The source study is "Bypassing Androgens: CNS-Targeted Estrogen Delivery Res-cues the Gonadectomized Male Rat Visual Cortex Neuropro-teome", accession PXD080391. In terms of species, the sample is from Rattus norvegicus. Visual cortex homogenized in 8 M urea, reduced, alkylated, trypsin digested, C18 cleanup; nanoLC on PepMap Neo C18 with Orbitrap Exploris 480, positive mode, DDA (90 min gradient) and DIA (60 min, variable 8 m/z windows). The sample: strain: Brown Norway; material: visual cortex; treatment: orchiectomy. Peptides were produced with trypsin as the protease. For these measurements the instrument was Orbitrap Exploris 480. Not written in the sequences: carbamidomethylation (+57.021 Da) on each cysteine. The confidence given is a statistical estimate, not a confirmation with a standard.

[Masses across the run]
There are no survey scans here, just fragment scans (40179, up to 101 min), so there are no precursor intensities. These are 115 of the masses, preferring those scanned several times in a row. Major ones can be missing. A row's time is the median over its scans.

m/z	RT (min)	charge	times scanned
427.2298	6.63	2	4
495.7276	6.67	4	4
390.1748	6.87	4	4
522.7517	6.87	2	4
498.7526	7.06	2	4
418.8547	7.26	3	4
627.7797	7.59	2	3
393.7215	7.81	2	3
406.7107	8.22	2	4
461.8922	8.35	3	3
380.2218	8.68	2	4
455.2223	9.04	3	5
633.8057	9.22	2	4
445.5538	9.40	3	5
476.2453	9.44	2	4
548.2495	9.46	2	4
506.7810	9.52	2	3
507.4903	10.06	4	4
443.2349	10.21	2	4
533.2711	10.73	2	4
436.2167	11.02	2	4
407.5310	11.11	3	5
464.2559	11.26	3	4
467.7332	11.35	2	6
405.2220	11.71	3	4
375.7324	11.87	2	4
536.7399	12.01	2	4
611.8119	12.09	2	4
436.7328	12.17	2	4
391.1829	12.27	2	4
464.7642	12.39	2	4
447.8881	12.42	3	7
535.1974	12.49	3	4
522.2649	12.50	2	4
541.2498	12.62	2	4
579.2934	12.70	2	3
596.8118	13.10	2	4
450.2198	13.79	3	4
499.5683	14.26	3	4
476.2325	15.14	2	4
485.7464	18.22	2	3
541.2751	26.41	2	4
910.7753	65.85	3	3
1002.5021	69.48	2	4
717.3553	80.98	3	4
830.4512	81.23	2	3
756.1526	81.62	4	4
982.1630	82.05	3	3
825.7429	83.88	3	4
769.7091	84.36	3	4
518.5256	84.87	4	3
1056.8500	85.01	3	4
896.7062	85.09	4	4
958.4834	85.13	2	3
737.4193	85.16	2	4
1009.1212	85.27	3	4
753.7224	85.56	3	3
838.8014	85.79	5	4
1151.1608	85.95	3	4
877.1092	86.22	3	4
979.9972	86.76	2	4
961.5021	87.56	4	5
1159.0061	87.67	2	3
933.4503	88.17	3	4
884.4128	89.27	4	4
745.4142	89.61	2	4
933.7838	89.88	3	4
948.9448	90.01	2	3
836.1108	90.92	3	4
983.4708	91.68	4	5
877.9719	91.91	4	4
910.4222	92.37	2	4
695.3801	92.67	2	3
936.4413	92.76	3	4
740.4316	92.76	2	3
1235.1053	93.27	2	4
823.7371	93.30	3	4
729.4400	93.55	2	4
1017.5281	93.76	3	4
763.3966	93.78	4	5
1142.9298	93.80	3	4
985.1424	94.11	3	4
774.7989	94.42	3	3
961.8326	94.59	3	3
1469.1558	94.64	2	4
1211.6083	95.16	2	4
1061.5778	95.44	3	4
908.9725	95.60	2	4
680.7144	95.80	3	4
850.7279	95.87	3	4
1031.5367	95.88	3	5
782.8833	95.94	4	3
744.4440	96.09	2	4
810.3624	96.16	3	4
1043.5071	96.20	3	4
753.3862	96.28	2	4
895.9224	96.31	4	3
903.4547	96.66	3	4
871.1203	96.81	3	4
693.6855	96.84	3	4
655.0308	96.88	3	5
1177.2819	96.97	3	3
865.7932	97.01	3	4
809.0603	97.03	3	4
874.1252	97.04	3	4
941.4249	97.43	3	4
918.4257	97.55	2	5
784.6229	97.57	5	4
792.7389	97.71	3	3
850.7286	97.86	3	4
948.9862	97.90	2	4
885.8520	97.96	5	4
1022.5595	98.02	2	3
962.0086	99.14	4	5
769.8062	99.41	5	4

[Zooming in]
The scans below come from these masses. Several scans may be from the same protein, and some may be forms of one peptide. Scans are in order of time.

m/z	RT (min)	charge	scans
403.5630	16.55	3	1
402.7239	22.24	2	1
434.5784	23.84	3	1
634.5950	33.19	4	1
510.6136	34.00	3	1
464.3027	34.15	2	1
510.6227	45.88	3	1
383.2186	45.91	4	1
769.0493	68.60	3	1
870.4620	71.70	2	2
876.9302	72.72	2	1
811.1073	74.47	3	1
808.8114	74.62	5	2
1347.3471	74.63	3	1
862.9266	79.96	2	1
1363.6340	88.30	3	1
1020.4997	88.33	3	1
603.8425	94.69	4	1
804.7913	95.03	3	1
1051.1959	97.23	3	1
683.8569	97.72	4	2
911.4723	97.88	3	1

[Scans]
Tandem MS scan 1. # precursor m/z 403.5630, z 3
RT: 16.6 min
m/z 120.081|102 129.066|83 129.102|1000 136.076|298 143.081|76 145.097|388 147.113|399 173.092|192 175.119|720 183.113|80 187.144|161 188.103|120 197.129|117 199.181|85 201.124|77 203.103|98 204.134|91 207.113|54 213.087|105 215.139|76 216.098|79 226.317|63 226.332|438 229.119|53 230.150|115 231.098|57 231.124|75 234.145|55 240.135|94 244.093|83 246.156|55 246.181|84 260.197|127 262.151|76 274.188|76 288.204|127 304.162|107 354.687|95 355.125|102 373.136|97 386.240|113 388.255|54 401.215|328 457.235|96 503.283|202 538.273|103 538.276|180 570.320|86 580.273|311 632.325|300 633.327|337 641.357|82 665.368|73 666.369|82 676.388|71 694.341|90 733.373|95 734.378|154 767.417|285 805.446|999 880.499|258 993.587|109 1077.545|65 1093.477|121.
Annotation:
| m/z | ion |
|---|---|
| 175.119 | y(1) |
| 188.103 | a(2) |
| 216.098 | b(2) |
| 304.162 | y(2) |
| 401.215 | y(3) |
| 538.273 | y(4) |
| 666.369 | y(5) |
| 767.417 | y(6) |
| 880.499 | y(7) |
| 993.587 | y(8) |
Shortlist:
- NTLITKHPER (0.99)
From: Peripheral plasma membrane protein CASK (Cask, Q62915)
Likely co-fragmented peptide: ATEDQLK [z=2] - y(1) 147.113, b(2) 173.092, y(2) 260.197, y(3) 388.255, y(4) 503.283, y(5) 632.325, y(6) 733.373

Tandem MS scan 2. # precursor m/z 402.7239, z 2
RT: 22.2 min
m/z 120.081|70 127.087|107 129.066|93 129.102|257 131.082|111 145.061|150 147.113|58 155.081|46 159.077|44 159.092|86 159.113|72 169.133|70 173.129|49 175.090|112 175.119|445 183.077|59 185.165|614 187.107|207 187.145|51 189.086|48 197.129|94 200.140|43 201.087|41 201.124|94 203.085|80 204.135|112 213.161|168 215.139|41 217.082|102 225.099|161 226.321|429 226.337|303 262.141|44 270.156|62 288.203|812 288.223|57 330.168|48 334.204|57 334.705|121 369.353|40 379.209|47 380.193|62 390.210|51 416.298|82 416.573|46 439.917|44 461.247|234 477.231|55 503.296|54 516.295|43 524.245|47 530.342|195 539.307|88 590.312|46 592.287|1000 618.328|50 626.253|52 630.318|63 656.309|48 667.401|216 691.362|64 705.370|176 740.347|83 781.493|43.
Annotation:
| m/z | ion |
|---|---|
| 175.119 | y(1) |
| 185.165 | a(2) |
| 213.161 | b(2) |
| 390.210 | y(3) |
| 461.247 | y(4) |
| 592.287 | y(5) |
| 705.370 | y(6) |
Shortlist:
- VIMATNR (0.70)
- VLMATNR (0.30)
Leucine and isoleucine cannot be told apart here.
From: 26S proteasome regulatory subunit 6B (Psmc4, Q63570) (or a close relative)

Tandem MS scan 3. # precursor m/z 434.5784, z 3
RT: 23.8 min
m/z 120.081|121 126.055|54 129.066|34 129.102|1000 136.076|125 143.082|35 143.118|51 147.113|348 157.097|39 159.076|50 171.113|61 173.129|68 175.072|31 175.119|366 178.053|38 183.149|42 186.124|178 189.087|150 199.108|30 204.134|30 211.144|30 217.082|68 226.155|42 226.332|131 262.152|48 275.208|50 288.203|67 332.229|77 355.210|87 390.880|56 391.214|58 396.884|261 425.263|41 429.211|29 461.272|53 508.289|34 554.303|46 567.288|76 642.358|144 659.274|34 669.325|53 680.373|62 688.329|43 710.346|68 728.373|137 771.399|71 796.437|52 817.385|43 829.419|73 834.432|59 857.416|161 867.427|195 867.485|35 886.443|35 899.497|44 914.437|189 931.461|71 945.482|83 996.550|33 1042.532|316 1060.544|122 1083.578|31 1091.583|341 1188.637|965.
Annotation:
| m/z | ion |
|---|---|
| 120.081 | immonium F |
| 129.102 | y(1)-H2O |
| 147.113 | y(1) |
| 183.149 | a(2) |
| 211.144 | b(2) |
| 275.208 | y(2) |
| 332.229 | y(3) |
| 355.210 | internal PTR |
| 396.884 | y(10)+++ |
| 461.272 | y(4) |
| 688.329 | internal PFEEGK |
| 728.373 | internal PTRPFE |
| 834.432 | y(7) |
| 1091.583 | y(9) |
| 1188.637 | y(10) |
Shortlist:
- IPTRPFEEGKK (0.99)
From: Golgi reassembly-stacking protein 2 (Gorasp2, Q9R064)
Likely co-fragmented peptide: SESPKEPEQLR [z=3] - y(1) 175.119, b(2) 217.082, y(2) 288.203, y(5) 642.358, y(6) 771.399, y(7) 899.497, y(8) 996.550, y(9) 1083.578

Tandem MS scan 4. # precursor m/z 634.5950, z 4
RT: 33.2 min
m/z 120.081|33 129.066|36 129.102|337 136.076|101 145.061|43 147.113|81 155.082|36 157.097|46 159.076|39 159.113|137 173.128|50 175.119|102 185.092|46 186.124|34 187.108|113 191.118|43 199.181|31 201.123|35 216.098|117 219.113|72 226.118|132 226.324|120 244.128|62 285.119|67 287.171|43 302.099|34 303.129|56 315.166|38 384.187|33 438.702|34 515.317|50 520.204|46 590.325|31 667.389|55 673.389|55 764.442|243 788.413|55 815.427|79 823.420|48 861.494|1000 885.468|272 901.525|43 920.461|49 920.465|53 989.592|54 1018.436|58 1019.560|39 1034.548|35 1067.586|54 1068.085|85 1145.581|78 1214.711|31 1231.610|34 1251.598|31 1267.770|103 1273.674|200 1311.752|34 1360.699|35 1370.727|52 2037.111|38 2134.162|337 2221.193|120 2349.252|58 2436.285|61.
Annotation:
| m/z | ion |
|---|---|
| 120.081 | immonium F |
| 129.102 | y(1)-H2O |
| 147.113 | y(1) |
| 157.097 | y(3)-H2O++ |
| 226.118 | b(2)-H2O |
| 244.128 | b(2) |
| 287.171 | a(3) |
| 315.166 | b(3) |
| 384.187 | b(4)-H2O |
| 438.702 | b(9)++ |
| 1067.586 | y(19)++ |
| 1068.085 | y(19)++ isotope |
| 1231.610 | b(12) |
| 2134.162 | y(19) |
| 2221.193 | y(20) |
Shortlist:
- KDASLGGCSLNKPPFLMLFKSPK (0.90)
From: Laminin subunit alpha 3 (Lama3, A0A1B0GWM3)

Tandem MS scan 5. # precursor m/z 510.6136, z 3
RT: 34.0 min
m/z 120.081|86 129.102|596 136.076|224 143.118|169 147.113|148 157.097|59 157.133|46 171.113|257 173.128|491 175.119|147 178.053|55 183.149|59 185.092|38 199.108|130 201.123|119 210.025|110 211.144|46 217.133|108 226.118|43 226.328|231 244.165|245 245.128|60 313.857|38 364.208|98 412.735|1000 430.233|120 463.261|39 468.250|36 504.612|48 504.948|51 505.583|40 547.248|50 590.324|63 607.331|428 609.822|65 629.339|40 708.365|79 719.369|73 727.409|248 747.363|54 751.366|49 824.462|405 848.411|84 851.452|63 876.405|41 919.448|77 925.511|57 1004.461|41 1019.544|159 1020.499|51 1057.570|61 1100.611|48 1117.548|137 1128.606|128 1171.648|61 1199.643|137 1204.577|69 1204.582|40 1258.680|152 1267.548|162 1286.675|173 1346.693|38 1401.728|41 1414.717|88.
Annotation:
| m/z | ion |
|---|---|
| 129.102 | y(1)-H2O |
| 136.076 | immonium Y |
| 147.113 | y(1) |
| 157.097 | y(3)-H2O++ |
| 244.165 | y(2) |
| 504.612 | precursor-H2O+++ |
| 504.948 | precursor-H2O+++ isotope |
| 1057.570 | b(8) |
| 1100.611 | a(9) |
| 1128.606 | b(9) |
| 1171.648 | a(10) |
| 1199.643 | b(10) |
| 1258.680 | a(11) |
| 1286.675 | b(11) |
Shortlist:
- RRPWYIQGAASPK (0.90)
From: Voltage-dependent calcium channel subunit alpha-2/delta-1 (Cacna2d1, P54290)
Likely co-fragmented peptide: AVTEQGAELSNEER [z=3] - b(2) 171.113, y(1) 175.119, y(4) 547.248, y(6) 747.363, y(7) 876.405, y(9) 1004.461

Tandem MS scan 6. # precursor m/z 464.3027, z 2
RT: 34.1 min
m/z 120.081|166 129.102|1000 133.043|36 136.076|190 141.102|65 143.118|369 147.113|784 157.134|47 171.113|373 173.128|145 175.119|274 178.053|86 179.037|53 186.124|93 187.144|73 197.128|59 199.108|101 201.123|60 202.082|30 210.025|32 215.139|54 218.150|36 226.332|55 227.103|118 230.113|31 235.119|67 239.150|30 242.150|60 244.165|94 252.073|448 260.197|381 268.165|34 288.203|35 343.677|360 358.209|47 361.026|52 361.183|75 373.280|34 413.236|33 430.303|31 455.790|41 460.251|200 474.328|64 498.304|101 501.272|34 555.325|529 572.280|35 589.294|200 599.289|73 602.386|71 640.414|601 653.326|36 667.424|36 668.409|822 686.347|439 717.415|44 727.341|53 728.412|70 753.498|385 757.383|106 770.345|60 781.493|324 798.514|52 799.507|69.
Annotation:
| m/z | ion |
|---|---|
| 129.102 | y(1)-H2O |
| 147.113 | y(1) |
| 260.197 | y(2) |
| 373.280 | y(3) |
| 413.236 | internal EGIL |
| 430.303 | y(4) |
| 455.790 | precursor-NH3++ |
| 498.304 | b(4) |
| 555.325 | b(5) |
| 640.414 | a(6) |
| 668.409 | b(6) |
| 753.498 | a(7) |
| 781.493 | b(7) |
Shortlist:
- RIVEGILK (0.90)
From: Elongin-B (Elob, P62870)
Likely co-fragmented peptide: GLAPEVADR [z=2] - b(2) 171.113, y(1) 175.119, b(3) 242.150, y(3) 361.183, y(4) 460.251, y(5) 589.294, y(6) 686.347, y(7) 757.383

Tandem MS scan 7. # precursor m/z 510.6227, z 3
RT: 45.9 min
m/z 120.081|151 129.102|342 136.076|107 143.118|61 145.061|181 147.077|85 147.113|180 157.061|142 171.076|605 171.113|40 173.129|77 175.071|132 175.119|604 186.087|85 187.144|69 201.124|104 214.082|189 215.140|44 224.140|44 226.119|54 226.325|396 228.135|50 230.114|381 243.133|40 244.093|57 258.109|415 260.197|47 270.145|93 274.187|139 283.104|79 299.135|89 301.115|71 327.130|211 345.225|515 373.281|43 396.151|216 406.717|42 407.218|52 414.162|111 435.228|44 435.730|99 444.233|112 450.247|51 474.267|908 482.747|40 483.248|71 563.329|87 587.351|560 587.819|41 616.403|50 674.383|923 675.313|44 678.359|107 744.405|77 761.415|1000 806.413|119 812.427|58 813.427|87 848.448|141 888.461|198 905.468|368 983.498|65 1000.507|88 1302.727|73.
Annotation:
| m/z | ion |
|---|---|
| 129.102 | y(1)-H2O |
| 147.113 | y(1) |
| 187.144 | y(3)++ |
| 228.135 | b(2) |
| 260.197 | y(2) |
| 373.281 | y(3) |
| 587.819 | y(10)++ |
| 616.403 | y(5) |
| 1302.727 | y(11) |
Shortlist:
- LNKDNDTLKDLLK (0.90)
From: Golgi reassembly-stacking protein 2 (Gorasp2, Q9R064)

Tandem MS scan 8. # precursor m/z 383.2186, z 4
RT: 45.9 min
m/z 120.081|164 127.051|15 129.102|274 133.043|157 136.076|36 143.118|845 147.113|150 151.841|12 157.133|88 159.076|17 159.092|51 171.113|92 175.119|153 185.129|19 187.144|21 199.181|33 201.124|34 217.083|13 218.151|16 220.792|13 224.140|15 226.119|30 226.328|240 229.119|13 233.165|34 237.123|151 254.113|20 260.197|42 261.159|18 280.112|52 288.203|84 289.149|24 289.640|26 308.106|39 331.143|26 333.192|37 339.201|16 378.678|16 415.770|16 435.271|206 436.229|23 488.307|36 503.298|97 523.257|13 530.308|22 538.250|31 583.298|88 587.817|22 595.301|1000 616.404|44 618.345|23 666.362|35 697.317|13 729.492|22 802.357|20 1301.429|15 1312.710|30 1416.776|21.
The same neutral mass as scan 7, at another charge and at about the same time. The peaks in common include scan 7's y(1), y(2), y(3)++, y(5) and y(10)++.
Annotation:
| m/z | ion |
|---|---|
| 129.102 | y(1)-H2O |
| 147.113 | y(1) |
| 187.144 | y(3)++ |
| 260.197 | y(2) |
| 339.201 | b(3)-NH3 |
| 415.770 | y(7)++ |
| 488.307 | y(4) |
| 530.308 | y(9)++ |
| 587.817 | y(10)++ |
| 616.404 | y(5) |
| 729.492 | y(6) |
| 1416.776 | y(12) |
Shortlist:
- LNKDNDTLKDLLK (0.90)
From: Golgi reassembly-stacking protein 2 (Gorasp2, Q9R064)

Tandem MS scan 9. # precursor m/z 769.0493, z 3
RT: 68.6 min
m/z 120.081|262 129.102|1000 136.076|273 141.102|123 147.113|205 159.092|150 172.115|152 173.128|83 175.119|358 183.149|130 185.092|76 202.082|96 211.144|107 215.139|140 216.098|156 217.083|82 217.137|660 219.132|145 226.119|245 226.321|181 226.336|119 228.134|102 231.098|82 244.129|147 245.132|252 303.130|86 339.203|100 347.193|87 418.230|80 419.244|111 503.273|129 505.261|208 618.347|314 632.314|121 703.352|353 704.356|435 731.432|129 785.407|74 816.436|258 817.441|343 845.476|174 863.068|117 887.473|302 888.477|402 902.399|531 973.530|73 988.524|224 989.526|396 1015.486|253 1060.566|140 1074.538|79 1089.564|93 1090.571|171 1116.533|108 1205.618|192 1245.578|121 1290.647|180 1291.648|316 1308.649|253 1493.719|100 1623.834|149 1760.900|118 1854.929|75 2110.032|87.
Annotation:
| m/z | ion |
|---|---|
| 129.102 | y(1)-H2O |
| 147.113 | y(1) |
| 159.092 | immonium W |
| 244.129 | y(5)-H2O++ |
| 347.193 | y(3) |
| 418.230 | y(4) |
| 505.261 | y(5) |
| 618.347 | y(6) |
| 731.432 | y(7) |
| 845.476 | y(8) |
| 902.399 | b(7) |
| 973.530 | y(9) |
| 1015.486 | b(8) |
| 1060.566 | y(10) |
| 1116.533 | b(9) |
| 1245.578 | b(10) |
| 1290.647 | y(12) |
Shortlist:
- IWSRDEDITESQNILSAAEK (0.99)
From: Glutathione S-transferase kappa 1 (Gstk1, P24473)

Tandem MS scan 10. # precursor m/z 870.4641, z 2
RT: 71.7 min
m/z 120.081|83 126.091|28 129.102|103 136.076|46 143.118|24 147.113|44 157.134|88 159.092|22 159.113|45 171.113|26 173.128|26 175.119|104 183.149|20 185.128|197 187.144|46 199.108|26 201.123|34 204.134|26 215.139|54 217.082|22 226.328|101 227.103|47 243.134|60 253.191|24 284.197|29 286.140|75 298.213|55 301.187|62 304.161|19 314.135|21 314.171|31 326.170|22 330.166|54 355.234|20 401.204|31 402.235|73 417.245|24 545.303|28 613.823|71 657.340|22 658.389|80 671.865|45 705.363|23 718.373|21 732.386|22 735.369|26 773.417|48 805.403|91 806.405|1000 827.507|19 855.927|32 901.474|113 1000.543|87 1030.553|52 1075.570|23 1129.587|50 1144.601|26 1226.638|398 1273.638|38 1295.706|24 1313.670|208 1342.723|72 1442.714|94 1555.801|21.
Annotation:
| m/z | ion |
|---|---|
| 157.134 | a(2) |
| 175.119 | y(1) |
| 185.128 | b(2) |
| 298.213 | b(3) |
| 304.161 | y(2) |
| 314.135 | internal ESP |
| 314.171 | internal ALE |
| 326.170 | internal PEV |
| 330.166 | internal LES |
| 401.204 | internal ALES |
| 417.245 | y(3) |
| 545.303 | y(4) |
| 613.823 | y(10)++ |
| 657.340 | y(11)++ |
| 658.389 | y(5) |
| 773.417 | y(6) |
| 805.403 | y(14)-NH3++ |
| 901.474 | y(7) |
| 1000.543 | y(8) |
| 1129.587 | y(9) |
| 1226.638 | y(10) |
| 1313.670 | y(11) |
| 1442.714 | y(12) |
| 1555.801 | y(13) |
Shortlist:
- LALESPEVQDLQLER (0.99)
From: Vacuolar protein sorting 37C (Yeast) (Predicted) (Vps37c, M0R461)
Likely co-fragmented peptide: AIVAIENPADVSVISSR [z=2] - b(3) 284.197, b(4) 355.234, y(10) 1030.553, y(11) 1144.601, y(12) 1273.638

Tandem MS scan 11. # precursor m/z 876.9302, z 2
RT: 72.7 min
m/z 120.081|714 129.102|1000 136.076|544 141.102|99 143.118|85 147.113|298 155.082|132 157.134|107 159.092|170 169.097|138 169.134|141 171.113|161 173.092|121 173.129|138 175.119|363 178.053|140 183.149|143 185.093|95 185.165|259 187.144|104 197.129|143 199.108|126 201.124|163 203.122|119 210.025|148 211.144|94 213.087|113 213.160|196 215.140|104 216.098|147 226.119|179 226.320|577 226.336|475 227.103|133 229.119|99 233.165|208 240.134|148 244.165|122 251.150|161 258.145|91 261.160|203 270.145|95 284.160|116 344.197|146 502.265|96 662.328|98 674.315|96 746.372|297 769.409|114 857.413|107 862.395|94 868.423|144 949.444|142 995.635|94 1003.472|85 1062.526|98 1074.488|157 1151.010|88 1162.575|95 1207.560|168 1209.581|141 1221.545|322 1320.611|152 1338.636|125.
Annotation:
| m/z | ion |
|---|---|
| 120.081 | immonium F |
| 129.102 | y(1)-H2O |
| 147.113 | y(1) |
| 233.165 | a(2) |
| 258.145 | y(2)-H2O |
| 261.160 | b(2) |
| 344.197 | b(3)-H2O |
| 502.265 | y(4)-H2O |
| 746.372 | y(6) |
| 868.423 | precursor-NH3++ |
| 1003.472 | y(8) |
| 1221.545 | y(10) |
| 1320.611 | y(11) |
Shortlist:
- FLTAVSMEQPEMLEK (0.90)
From: Glutathione S-transferase kappa 1 (Gstk1, P24473)

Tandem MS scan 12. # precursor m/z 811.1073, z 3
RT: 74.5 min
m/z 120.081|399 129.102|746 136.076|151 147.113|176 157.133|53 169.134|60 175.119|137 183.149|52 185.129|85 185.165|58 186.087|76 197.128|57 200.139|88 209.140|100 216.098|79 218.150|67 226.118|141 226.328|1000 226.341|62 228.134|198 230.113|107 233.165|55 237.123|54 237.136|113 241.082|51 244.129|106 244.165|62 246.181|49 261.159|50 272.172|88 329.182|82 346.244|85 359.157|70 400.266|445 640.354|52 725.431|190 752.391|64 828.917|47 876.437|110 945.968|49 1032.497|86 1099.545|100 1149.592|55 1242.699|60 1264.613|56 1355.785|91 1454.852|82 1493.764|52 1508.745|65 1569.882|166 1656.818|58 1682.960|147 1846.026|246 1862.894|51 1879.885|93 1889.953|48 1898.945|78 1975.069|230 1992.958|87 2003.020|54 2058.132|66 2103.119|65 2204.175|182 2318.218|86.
Annotation:
| m/z | ion |
|---|---|
| 129.102 | y(1)-H2O |
| 136.076 | immonium Y |
| 147.113 | y(1) |
| 200.139 | a(2) |
| 218.150 | y(2) |
| 228.134 | b(2) |
| 329.182 | b(3) |
| 346.244 | y(3) |
| 359.157 | internal TQE |
| 1242.699 | y(12) |
| 1355.785 | y(13) |
| 1454.852 | y(14) |
| 1569.882 | y(15) |
| 1682.960 | y(16) |
| 1846.026 | y(17) |
| 1975.069 | y(18) |
| 2103.119 | y(19) |
| 2204.175 | y(20) |
| 2318.218 | y(21) |
Shortlist:
- INTQEYLDVLGRPMVLAGDKAK (0.99)
From: Voltage-dependent calcium channel subunit alpha-2/delta-1 (Cacna2d1, P54290)

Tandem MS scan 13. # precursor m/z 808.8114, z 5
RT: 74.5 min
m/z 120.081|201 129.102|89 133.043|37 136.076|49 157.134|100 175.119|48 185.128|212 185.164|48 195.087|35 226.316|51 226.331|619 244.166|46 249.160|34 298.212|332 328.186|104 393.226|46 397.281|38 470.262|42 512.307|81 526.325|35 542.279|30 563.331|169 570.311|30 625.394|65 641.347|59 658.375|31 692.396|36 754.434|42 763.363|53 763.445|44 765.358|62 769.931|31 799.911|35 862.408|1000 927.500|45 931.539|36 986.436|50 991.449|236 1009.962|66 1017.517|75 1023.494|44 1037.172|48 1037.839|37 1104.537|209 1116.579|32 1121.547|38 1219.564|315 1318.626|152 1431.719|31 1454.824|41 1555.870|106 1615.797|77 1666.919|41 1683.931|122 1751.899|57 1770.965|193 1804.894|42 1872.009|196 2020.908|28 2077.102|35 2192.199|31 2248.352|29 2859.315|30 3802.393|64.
Annotation:
| m/z | ion |
|---|---|
| 120.081 | immonium F |
| 133.043 | immonium C(cam) |
| 136.076 | immonium Y |
| 175.119 | y(1) |
| 249.160 | a(2) |
| 393.226 | y(3) |
| 470.262 | internal DQLL |
| 563.331 | y(5) |
| 692.396 | y(13)++ |
| 763.363 | b(6) |
| 763.445 | y(7) |
| 769.931 | y(15)-NH3++ |
| 927.500 | y(18)-H2O++ |
| 931.539 | y(9) |
| 1037.172 | b(28)+++ |
| 1454.824 | y(14) |
| 1555.870 | y(15) |
| 1666.919 | y(16)-NH3 |
| 1683.931 | y(16) |
| 1770.965 | y(17) |
| 1804.894 | b(16) |
| 1872.009 | y(18) |
Shortlist:
- LYKDDQLLDDGKTLGECGFTSQTARPQAPATVGLAFR (0.90)
From: Elongin-B (Elob, P62870)
Likely co-fragmented peptide: AILVDLEPGTMDSVR [z=2] - b(2) 185.128, b(3) 298.212, b(4) 397.281, b(5) 512.307, b(6) 625.394, b(7) 754.434, y(7) 765.358, y(8) 862.408, y(9) 991.449, y(10) 1104.537, y(11) 1219.564, y(12) 1318.626, y(13) 1431.719

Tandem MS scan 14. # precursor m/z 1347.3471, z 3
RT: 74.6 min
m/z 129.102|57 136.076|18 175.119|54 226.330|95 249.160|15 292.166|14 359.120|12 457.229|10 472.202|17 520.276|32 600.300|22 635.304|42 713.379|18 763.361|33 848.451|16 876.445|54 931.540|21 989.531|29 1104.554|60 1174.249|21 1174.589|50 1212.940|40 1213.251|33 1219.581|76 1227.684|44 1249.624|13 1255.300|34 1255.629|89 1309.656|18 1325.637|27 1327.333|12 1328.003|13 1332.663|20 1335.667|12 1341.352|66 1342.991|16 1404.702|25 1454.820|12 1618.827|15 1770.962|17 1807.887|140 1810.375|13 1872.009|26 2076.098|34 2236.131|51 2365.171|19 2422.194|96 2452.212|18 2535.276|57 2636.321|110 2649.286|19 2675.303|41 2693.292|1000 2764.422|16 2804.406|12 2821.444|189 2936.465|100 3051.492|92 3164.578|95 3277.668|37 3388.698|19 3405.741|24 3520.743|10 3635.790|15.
Same neutral mass as scan 13, in a different charge state and at about the same time. Shared peaks include scan 13's b(6), y(1), y(9), y(14), y(17) and y(18).
Annotation:
| m/z | ion |
|---|---|
| 136.076 | immonium Y |
| 175.119 | y(1) |
| 249.160 | a(2) |
| 292.166 | internal YK |
| 359.120 | internal DDQ |
| 457.229 | internal LLDD |
| 472.202 | internal DDQL |
| 520.276 | b(4) |
| 635.304 | b(5) |
| 763.361 | b(6) |
| 848.451 | a(7) |
| 876.445 | b(7) |
| 931.540 | y(9) |
| 989.531 | b(8) |
| 1104.554 | b(9) |
| 1219.581 | b(10) |
| 1227.684 | y(12) |
| 1255.300 | y(35)+++ |
| 1255.629 | y(35)+++ isotope |
| 1309.656 | y(25)-H2O++ |
| 1341.352 | precursor-H2O+++ |
| 1404.702 | b(12) |
| 1454.820 | y(14) |
| 1618.827 | b(14) |
| 1770.962 | y(17) |
| 1872.009 | y(18) |
| 2076.098 | y(20) |
| 2236.131 | y(21) |
| 2365.171 | y(22) |
| 2422.194 | y(23) |
| 2535.276 | y(24) |
| 2636.321 | y(25) |
| 2764.422 | y(26) |
| 2804.406 | y(27)-NH3 |
| 2821.444 | y(27) |
| 2936.465 | y(28) |
| 3051.492 | y(29) |
| 3164.578 | y(30) |
| 3277.668 | y(31) |
| 3388.698 | y(32)-NH3 |
| 3405.741 | y(32) |
| 3520.743 | y(33) |
| 3635.790 | y(34) |
Shortlist:
- LYKDDQLLDDGKTLGECGFTSQTARPQAPATVGLAFR (0.99)
From: Elongin-B (Elob, P62870)

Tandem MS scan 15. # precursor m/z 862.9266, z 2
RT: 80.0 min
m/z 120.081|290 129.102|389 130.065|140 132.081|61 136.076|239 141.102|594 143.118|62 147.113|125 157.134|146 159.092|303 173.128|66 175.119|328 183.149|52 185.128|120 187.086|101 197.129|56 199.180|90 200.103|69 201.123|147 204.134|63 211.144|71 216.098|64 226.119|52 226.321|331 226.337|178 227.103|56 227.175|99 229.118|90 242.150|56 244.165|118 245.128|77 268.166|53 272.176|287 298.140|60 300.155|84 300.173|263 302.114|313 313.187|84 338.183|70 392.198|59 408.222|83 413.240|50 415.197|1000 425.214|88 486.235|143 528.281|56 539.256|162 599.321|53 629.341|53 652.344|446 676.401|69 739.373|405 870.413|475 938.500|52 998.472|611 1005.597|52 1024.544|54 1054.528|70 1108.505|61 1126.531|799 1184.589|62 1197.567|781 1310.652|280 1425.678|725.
Annotation:
| m/z | ion |
|---|---|
| 136.076 | immonium Y |
| 157.134 | internal LA-CO |
| 159.092 | immonium W |
| 173.128 | internal SL-CO |
| 175.119 | y(1) |
| 185.128 | internal LA |
| 200.103 | internal AQ |
| 201.123 | internal SL |
| 229.118 | internal DL |
| 272.176 | a(2) |
| 300.155 | internal DLA |
| 300.173 | b(2) |
| 302.114 | internal WD |
| 313.187 | internal LAQ |
| 338.183 | y(2) |
| 415.197 | b(3) |
| 425.214 | y(3) |
| 486.235 | internal WDLA |
| 528.281 | b(4) |
| 539.256 | y(4) |
| 599.321 | b(5) |
| 652.344 | y(5) |
| 739.373 | y(6) |
| 870.413 | y(7) |
| 998.472 | y(8) |
| 1126.531 | y(9) |
| 1197.567 | y(10) |
| 1310.652 | y(11) |
| 1425.678 | y(12) |
Shortlist:
- IWDLAQQMSLNSYR (0.99)
From: Methylosome protein WDR77 (Wdr77, Q4QR85)

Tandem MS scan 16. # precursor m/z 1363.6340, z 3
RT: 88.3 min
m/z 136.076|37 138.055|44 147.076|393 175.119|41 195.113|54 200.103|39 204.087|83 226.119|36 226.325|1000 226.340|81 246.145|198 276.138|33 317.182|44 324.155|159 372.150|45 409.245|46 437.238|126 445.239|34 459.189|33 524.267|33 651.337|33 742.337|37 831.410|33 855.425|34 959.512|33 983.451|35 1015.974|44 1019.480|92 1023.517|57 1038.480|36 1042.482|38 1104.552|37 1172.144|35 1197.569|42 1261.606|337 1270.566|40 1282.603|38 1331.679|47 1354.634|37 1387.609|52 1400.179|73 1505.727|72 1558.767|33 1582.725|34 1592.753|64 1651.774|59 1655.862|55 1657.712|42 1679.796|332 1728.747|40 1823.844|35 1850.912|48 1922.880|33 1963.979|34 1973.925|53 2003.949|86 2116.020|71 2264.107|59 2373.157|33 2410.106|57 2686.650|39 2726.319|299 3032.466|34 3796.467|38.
Annotation:
| m/z | ion |
|---|---|
| 147.076 | y(1) |
| 246.145 | y(2) |
| 317.182 | y(3) |
| 324.155 | internal PPE |
| 372.150 | internal NEQ |
| 437.238 | internal PPEL |
| 445.239 | y(4) |
| 459.189 | internal PDVM[Oxidation] |
| 651.337 | internal PELPDV |
| 742.337 | y(7)-NH3 |
| 1019.480 | b(9) |
| 1261.606 | b(11) |
| 1387.609 | y(14) |
| 1400.179 | b(25)++ |
| 1505.727 | b(13) |
| 1592.753 | b(14) |
| 1679.796 | b(15) |
| 2116.020 | b(19) |
| 2410.106 | y(23) |
Shortlist:
- ADDTFEALRIEPFSSPPELPDVM[Oxidation]KPQDSGGSANEQAVQ (0.90)
From: Elongin-B (Elob, P62870)

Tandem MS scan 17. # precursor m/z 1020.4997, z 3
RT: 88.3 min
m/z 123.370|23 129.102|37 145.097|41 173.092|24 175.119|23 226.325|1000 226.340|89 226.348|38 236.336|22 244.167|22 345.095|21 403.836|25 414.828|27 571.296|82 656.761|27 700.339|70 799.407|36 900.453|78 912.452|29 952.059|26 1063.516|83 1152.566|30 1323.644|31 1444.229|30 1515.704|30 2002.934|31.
Annotation:
| m/z | ion |
|---|---|
| 145.097 | a(2) |
| 173.092 | b(2) |
| 175.119 | y(1) |
| 571.296 | y(5) |
| 700.339 | y(6) |
| 799.407 | y(7) |
| 900.453 | y(8) |
| 1063.516 | y(9) |
| 2002.934 | y(16) |
Shortlist:
- TASGVTQLADIYEKYQDLYTVEPNNAR (0.90)
From: Voltage-dependent calcium channel subunit alpha-2/delta-1 (Cacna2d1, P54290)

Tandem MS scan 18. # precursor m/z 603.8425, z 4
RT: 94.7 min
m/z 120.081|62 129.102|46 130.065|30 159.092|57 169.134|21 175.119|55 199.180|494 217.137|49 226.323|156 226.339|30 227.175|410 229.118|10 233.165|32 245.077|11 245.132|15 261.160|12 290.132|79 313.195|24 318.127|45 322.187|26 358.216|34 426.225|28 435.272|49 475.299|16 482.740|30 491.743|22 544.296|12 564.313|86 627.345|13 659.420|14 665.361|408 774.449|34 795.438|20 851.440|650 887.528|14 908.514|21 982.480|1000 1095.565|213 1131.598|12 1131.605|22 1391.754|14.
Annotation:
| m/z | ion |
|---|---|
| 120.081 | immonium F |
| 175.119 | y(1) |
| 475.299 | y(4) |
| 627.345 | b(6) |
| 659.420 | y(6) |
| 774.449 | y(7) |
| 795.438 | b(8) |
| 887.528 | y(8) |
| 908.514 | b(9) |
| 1131.598 | y(10) |
| 1391.754 | y(12) |
Shortlist:
- LAKENAPAIIFIDEIDAIATKR (0.90)
From: 26S proteasome regulatory subunit 6B (Psmc4, Q63570)
Likely co-fragmented peptide: ILMWTELFR [z=2] - b(2) 227.175, y(2) 322.187, b(3) 358.216, y(3) 435.272, b(4) 544.296, y(4) 564.313, y(5) 665.361, y(6) 851.440, y(7) 982.480, y(8) 1095.565

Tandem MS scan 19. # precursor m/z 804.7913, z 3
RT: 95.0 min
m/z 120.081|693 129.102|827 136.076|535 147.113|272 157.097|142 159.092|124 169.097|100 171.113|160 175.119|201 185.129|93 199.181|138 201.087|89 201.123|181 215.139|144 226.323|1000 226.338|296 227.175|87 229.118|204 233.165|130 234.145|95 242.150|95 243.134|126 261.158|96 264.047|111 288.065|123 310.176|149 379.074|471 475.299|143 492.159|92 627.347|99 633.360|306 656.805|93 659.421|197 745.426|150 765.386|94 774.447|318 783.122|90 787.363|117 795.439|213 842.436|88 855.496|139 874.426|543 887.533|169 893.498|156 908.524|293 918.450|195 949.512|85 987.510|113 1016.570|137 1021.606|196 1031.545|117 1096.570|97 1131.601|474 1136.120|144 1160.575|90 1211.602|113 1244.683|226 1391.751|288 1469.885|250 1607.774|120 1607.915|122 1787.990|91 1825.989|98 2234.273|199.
The same neutral mass as scan 18, in a different charge state and at about the same time. Shared peaks include that scan's b(9), y(1), y(4), y(6), y(7), y(8), y(10) and y(12).
Annotation:
| m/z | ion |
|---|---|
| 120.081 | immonium F |
| 175.119 | y(1) |
| 185.129 | b(2) |
| 475.299 | y(4) |
| 627.347 | b(6) |
| 659.421 | y(6) |
| 774.447 | y(7) |
| 795.439 | b(8) |
| 887.533 | y(8) |
| 908.524 | b(9) |
| 1016.570 | y(9) |
| 1021.606 | b(10) |
| 1131.601 | y(10) |
| 1244.683 | y(11) |
| 1391.751 | y(12) |
Shortlist:
- LAKENAPAIIFIDEIDAIATKR (0.99)
From: 26S proteasome regulatory subunit 6B (Psmc4, Q63570)

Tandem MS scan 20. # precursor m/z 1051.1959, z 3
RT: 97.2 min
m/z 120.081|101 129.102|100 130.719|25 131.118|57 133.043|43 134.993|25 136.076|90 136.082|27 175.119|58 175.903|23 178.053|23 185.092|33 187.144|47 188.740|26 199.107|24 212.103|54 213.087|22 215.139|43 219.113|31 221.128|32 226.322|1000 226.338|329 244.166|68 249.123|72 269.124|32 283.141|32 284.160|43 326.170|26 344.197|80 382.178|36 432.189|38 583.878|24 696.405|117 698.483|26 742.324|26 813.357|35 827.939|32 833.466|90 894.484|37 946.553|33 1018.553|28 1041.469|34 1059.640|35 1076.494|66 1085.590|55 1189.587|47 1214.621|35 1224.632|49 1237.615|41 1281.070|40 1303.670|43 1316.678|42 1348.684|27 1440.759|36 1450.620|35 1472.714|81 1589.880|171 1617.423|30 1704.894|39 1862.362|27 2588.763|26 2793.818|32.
Annotation:
| m/z | ion |
|---|---|
| 120.081 | immonium F |
| 129.102 | y(1)-H2O |
| 133.043 | immonium C(cam) |
| 136.076 | immonium Y |
| 221.128 | a(2) |
| 244.166 | y(2) |
| 249.123 | b(2) |
| 269.124 | internal PNG |
| 326.170 | internal IDP |
| 344.197 | b(3)-H2O |
| 382.178 | internal YFA |
| 432.189 | internal PNGY |
| 696.405 | y(6) |
| 742.324 | internal PNGYYF |
| 833.466 | y(7) |
| 946.553 | y(8) |
| 1018.553 | y(18)++ |
| 1059.640 | y(9) |
| 1589.880 | y(14) |
| 1704.894 | y(15) |
Shortlist:
- FTLCPNGYYFAIDPNGYVLLHPNLQPK (0.90)
From: Voltage-dependent calcium channel subunit alpha-2/delta-1 (Cacna2d1, P54290)

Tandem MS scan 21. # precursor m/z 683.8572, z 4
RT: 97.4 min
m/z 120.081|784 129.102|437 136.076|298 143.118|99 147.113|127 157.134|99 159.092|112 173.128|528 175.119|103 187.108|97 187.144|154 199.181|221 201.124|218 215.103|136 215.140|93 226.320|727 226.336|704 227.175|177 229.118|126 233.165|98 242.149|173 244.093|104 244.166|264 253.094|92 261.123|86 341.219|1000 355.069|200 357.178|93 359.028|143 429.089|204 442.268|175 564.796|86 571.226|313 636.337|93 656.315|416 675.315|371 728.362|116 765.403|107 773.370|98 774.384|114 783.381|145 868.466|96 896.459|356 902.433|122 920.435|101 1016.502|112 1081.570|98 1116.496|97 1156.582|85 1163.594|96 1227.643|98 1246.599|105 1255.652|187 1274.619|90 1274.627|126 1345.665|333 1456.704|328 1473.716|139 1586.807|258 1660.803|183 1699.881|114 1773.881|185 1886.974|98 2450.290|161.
Annotation:
| m/z | ion |
|---|---|
| 120.081 | immonium F |
| 129.102 | y(1)-H2O |
| 147.113 | y(1) |
| 159.092 | immonium W |
| 187.108 | a(2) |
| 215.103 | b(2) |
| 244.166 | y(2) |
| 341.219 | y(3) |
| 442.268 | y(4) |
| 728.362 | y(13)-H2O++ |
| 765.403 | y(6) |
| 773.370 | b(7) |
| 902.433 | b(8)-H2O |
| 920.435 | b(8) |
| 1016.502 | b(9)-NH3 |
| 1274.627 | y(11) |
| 1345.665 | y(12) |
| 1456.704 | y(13)-NH3 |
| 1473.716 | y(13) |
| 1586.807 | y(14) |
| 1699.881 | y(15) |
Shortlist:
- VDNTTIEFLLLQASDGIHHWTPPK (0.99)
From: Bis(5'-nucleosyl)-tetraphosphatase [asymmetrical] (Nudt2, Q6PEC0)

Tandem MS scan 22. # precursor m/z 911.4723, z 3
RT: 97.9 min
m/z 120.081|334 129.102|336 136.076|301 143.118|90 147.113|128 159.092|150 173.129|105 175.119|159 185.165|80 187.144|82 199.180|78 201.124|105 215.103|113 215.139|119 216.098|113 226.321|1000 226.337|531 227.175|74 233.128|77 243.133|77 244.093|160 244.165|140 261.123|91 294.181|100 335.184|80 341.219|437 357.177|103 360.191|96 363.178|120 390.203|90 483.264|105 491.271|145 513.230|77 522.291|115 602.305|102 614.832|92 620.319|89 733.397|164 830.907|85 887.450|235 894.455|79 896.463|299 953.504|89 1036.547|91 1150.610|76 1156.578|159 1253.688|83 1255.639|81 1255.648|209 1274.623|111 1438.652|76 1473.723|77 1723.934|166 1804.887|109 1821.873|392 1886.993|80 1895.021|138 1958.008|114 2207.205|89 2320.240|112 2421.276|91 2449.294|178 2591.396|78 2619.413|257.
The same neutral mass as scan 21, at another charge and at about the same time. Recurring here: that scan's b(2), y(1), y(2), y(3), y(11) and y(13).
Annotation:
| m/z | ion |
|---|---|
| 120.081 | immonium F |
| 129.102 | y(1)-H2O |
| 147.113 | y(1) |
| 159.092 | immonium W |
| 215.103 | b(2) |
| 244.165 | y(2) |
| 341.219 | y(3) |
| 513.230 | b(5)-H2O |
| 1274.623 | y(11) |
| 1473.723 | y(13) |
Shortlist:
- VDNTTIEFLLLQASDGIHHWTPPK (0.90)
From: Bis(5'-nucleosyl)-tetraphosphatase [asymmetrical] (Nudt2, Q6PEC0)

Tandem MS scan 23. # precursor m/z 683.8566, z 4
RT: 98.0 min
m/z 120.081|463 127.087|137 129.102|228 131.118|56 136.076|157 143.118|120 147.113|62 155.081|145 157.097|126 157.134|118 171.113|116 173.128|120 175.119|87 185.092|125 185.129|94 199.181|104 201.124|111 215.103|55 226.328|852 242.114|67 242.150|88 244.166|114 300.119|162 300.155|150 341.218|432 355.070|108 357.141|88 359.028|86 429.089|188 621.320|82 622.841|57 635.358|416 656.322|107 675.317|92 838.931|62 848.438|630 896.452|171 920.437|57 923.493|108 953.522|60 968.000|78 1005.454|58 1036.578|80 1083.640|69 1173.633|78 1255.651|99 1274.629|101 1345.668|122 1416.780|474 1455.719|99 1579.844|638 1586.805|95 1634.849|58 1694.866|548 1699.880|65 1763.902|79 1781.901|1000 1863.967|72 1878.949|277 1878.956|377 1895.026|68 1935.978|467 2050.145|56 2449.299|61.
The same neutral mass as scan 22, in a different charge state and at about the same time. The peaks in common include that scan's b(2), y(1), y(2), y(3) and y(11).
Annotation:
| m/z | ion |
|---|---|
| 120.081 | immonium F |
| 129.102 | y(1)-H2O |
| 147.113 | y(1) |
| 171.113 | y(3)++ |
| 215.103 | b(2) |
| 244.166 | y(2) |
| 341.218 | y(3) |
| 920.437 | b(8) |
| 1274.629 | y(11) |
| 1345.668 | y(12) |
| 1455.719 | y(13)-H2O |
| 1586.805 | y(14) |
| 1699.880 | y(15) |
Shortlist:
- VDNTTIEFLLLQASDGIHHWTPPK (0.90)
From: Bis(5'-nucleosyl)-tetraphosphatase [asymmetrical] (Nudt2, Q6PEC0)
Likely co-fragmented peptide: LGPSDYFGEIALLMNRPR [z=3] - y(1) 175.119, y(9) 1083.640, y(12) 1416.780, y(13) 1579.844, y(14) 1694.866, y(15) 1781.901, y(16) 1878.956, y(17) 1935.978

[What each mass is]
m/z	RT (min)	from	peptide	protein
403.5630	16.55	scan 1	NTLITKHPER	Cask
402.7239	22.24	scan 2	VIMATNR (I or L uncertain)	Psmc4 (or a close relative)
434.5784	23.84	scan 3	IPTRPFEEGKK	Gorasp2
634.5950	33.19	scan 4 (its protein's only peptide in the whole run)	KDASLGGCSLNKPPFLMLFKSPK	Lama3 (rests on one peptide)
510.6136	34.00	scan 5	RRPWYIQGAASPK	Cacna2d1
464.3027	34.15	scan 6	RIVEGILK	Elob
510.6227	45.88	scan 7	LNKDNDTLKDLLK	Gorasp2
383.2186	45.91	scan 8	LNKDNDTLKDLLK	Gorasp2
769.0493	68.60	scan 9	IWSRDEDITESQNILSAAEK	Gstk1
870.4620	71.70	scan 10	LALESPEVQDLQLER	Vps37c
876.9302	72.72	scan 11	FLTAVSMEQPEMLEK	Gstk1
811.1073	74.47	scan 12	INTQEYLDVLGRPMVLAGDKAK	Cacna2d1
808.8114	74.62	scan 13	LYKDDQLLDDGKTLGECGFTSQTARPQAPATVGLAFR	Elob
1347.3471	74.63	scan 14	LYKDDQLLDDGKTLGECGFTSQTARPQAPATVGLAFR	Elob
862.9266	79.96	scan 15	IWDLAQQMSLNSYR	Wdr77
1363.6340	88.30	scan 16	ADDTFEALRIEPFSSPPELPDVM[Oxidation]KPQDSGGSANEQAVQ	Elob
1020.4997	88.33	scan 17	TASGVTQLADIYEKYQDLYTVEPNNAR	Cacna2d1
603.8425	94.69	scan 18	LAKENAPAIIFIDEIDAIATKR	Psmc4
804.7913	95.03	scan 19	LAKENAPAIIFIDEIDAIATKR	Psmc4
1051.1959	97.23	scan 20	FTLCPNGYYFAIDPNGYVLLHPNLQPK	Cacna2d1
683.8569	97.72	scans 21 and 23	VDNTTIEFLLLQASDGIHHWTPPK	Nudt2
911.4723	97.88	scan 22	VDNTTIEFLLLQASDGIHHWTPPK	Nudt2

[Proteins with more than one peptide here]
- Scans 2, 18 and 19: 2 peptides of 26S proteasome regulatory subunit 6B (Psmc4, Q63570). These scans cover residues 253-274 and 307-313 of its 418 residues. 1 of the peptides could also come from a close relative.
- Scans 3, 7 and 8: 2 peptides of Golgi reassembly-stacking protein 2 (Gorasp2, Q9R064). These scans cover residues 48-60 and 202-212 of its 454 residues.
- Scans 5, 12, 17 and 20: 4 peptides of Voltage-dependent calcium channel subunit alpha-2/delta-1 (Cacna2d1, P54290). These scans cover residues 50-76, 239-251, 420-441 and 503-529 of its 1091 residues.
- Scans 6, 13, 14 and 16: 3 peptides of Elongin-B (Elob, P62870). These scans cover residues 29-36 and 44-118 of its 118 residues.
- Scans 9 and 11: 2 peptides of Glutathione S-transferase kappa 1 (Gstk1, P24473). These scans cover residues 102-116 and 125-144 of its 226 residues.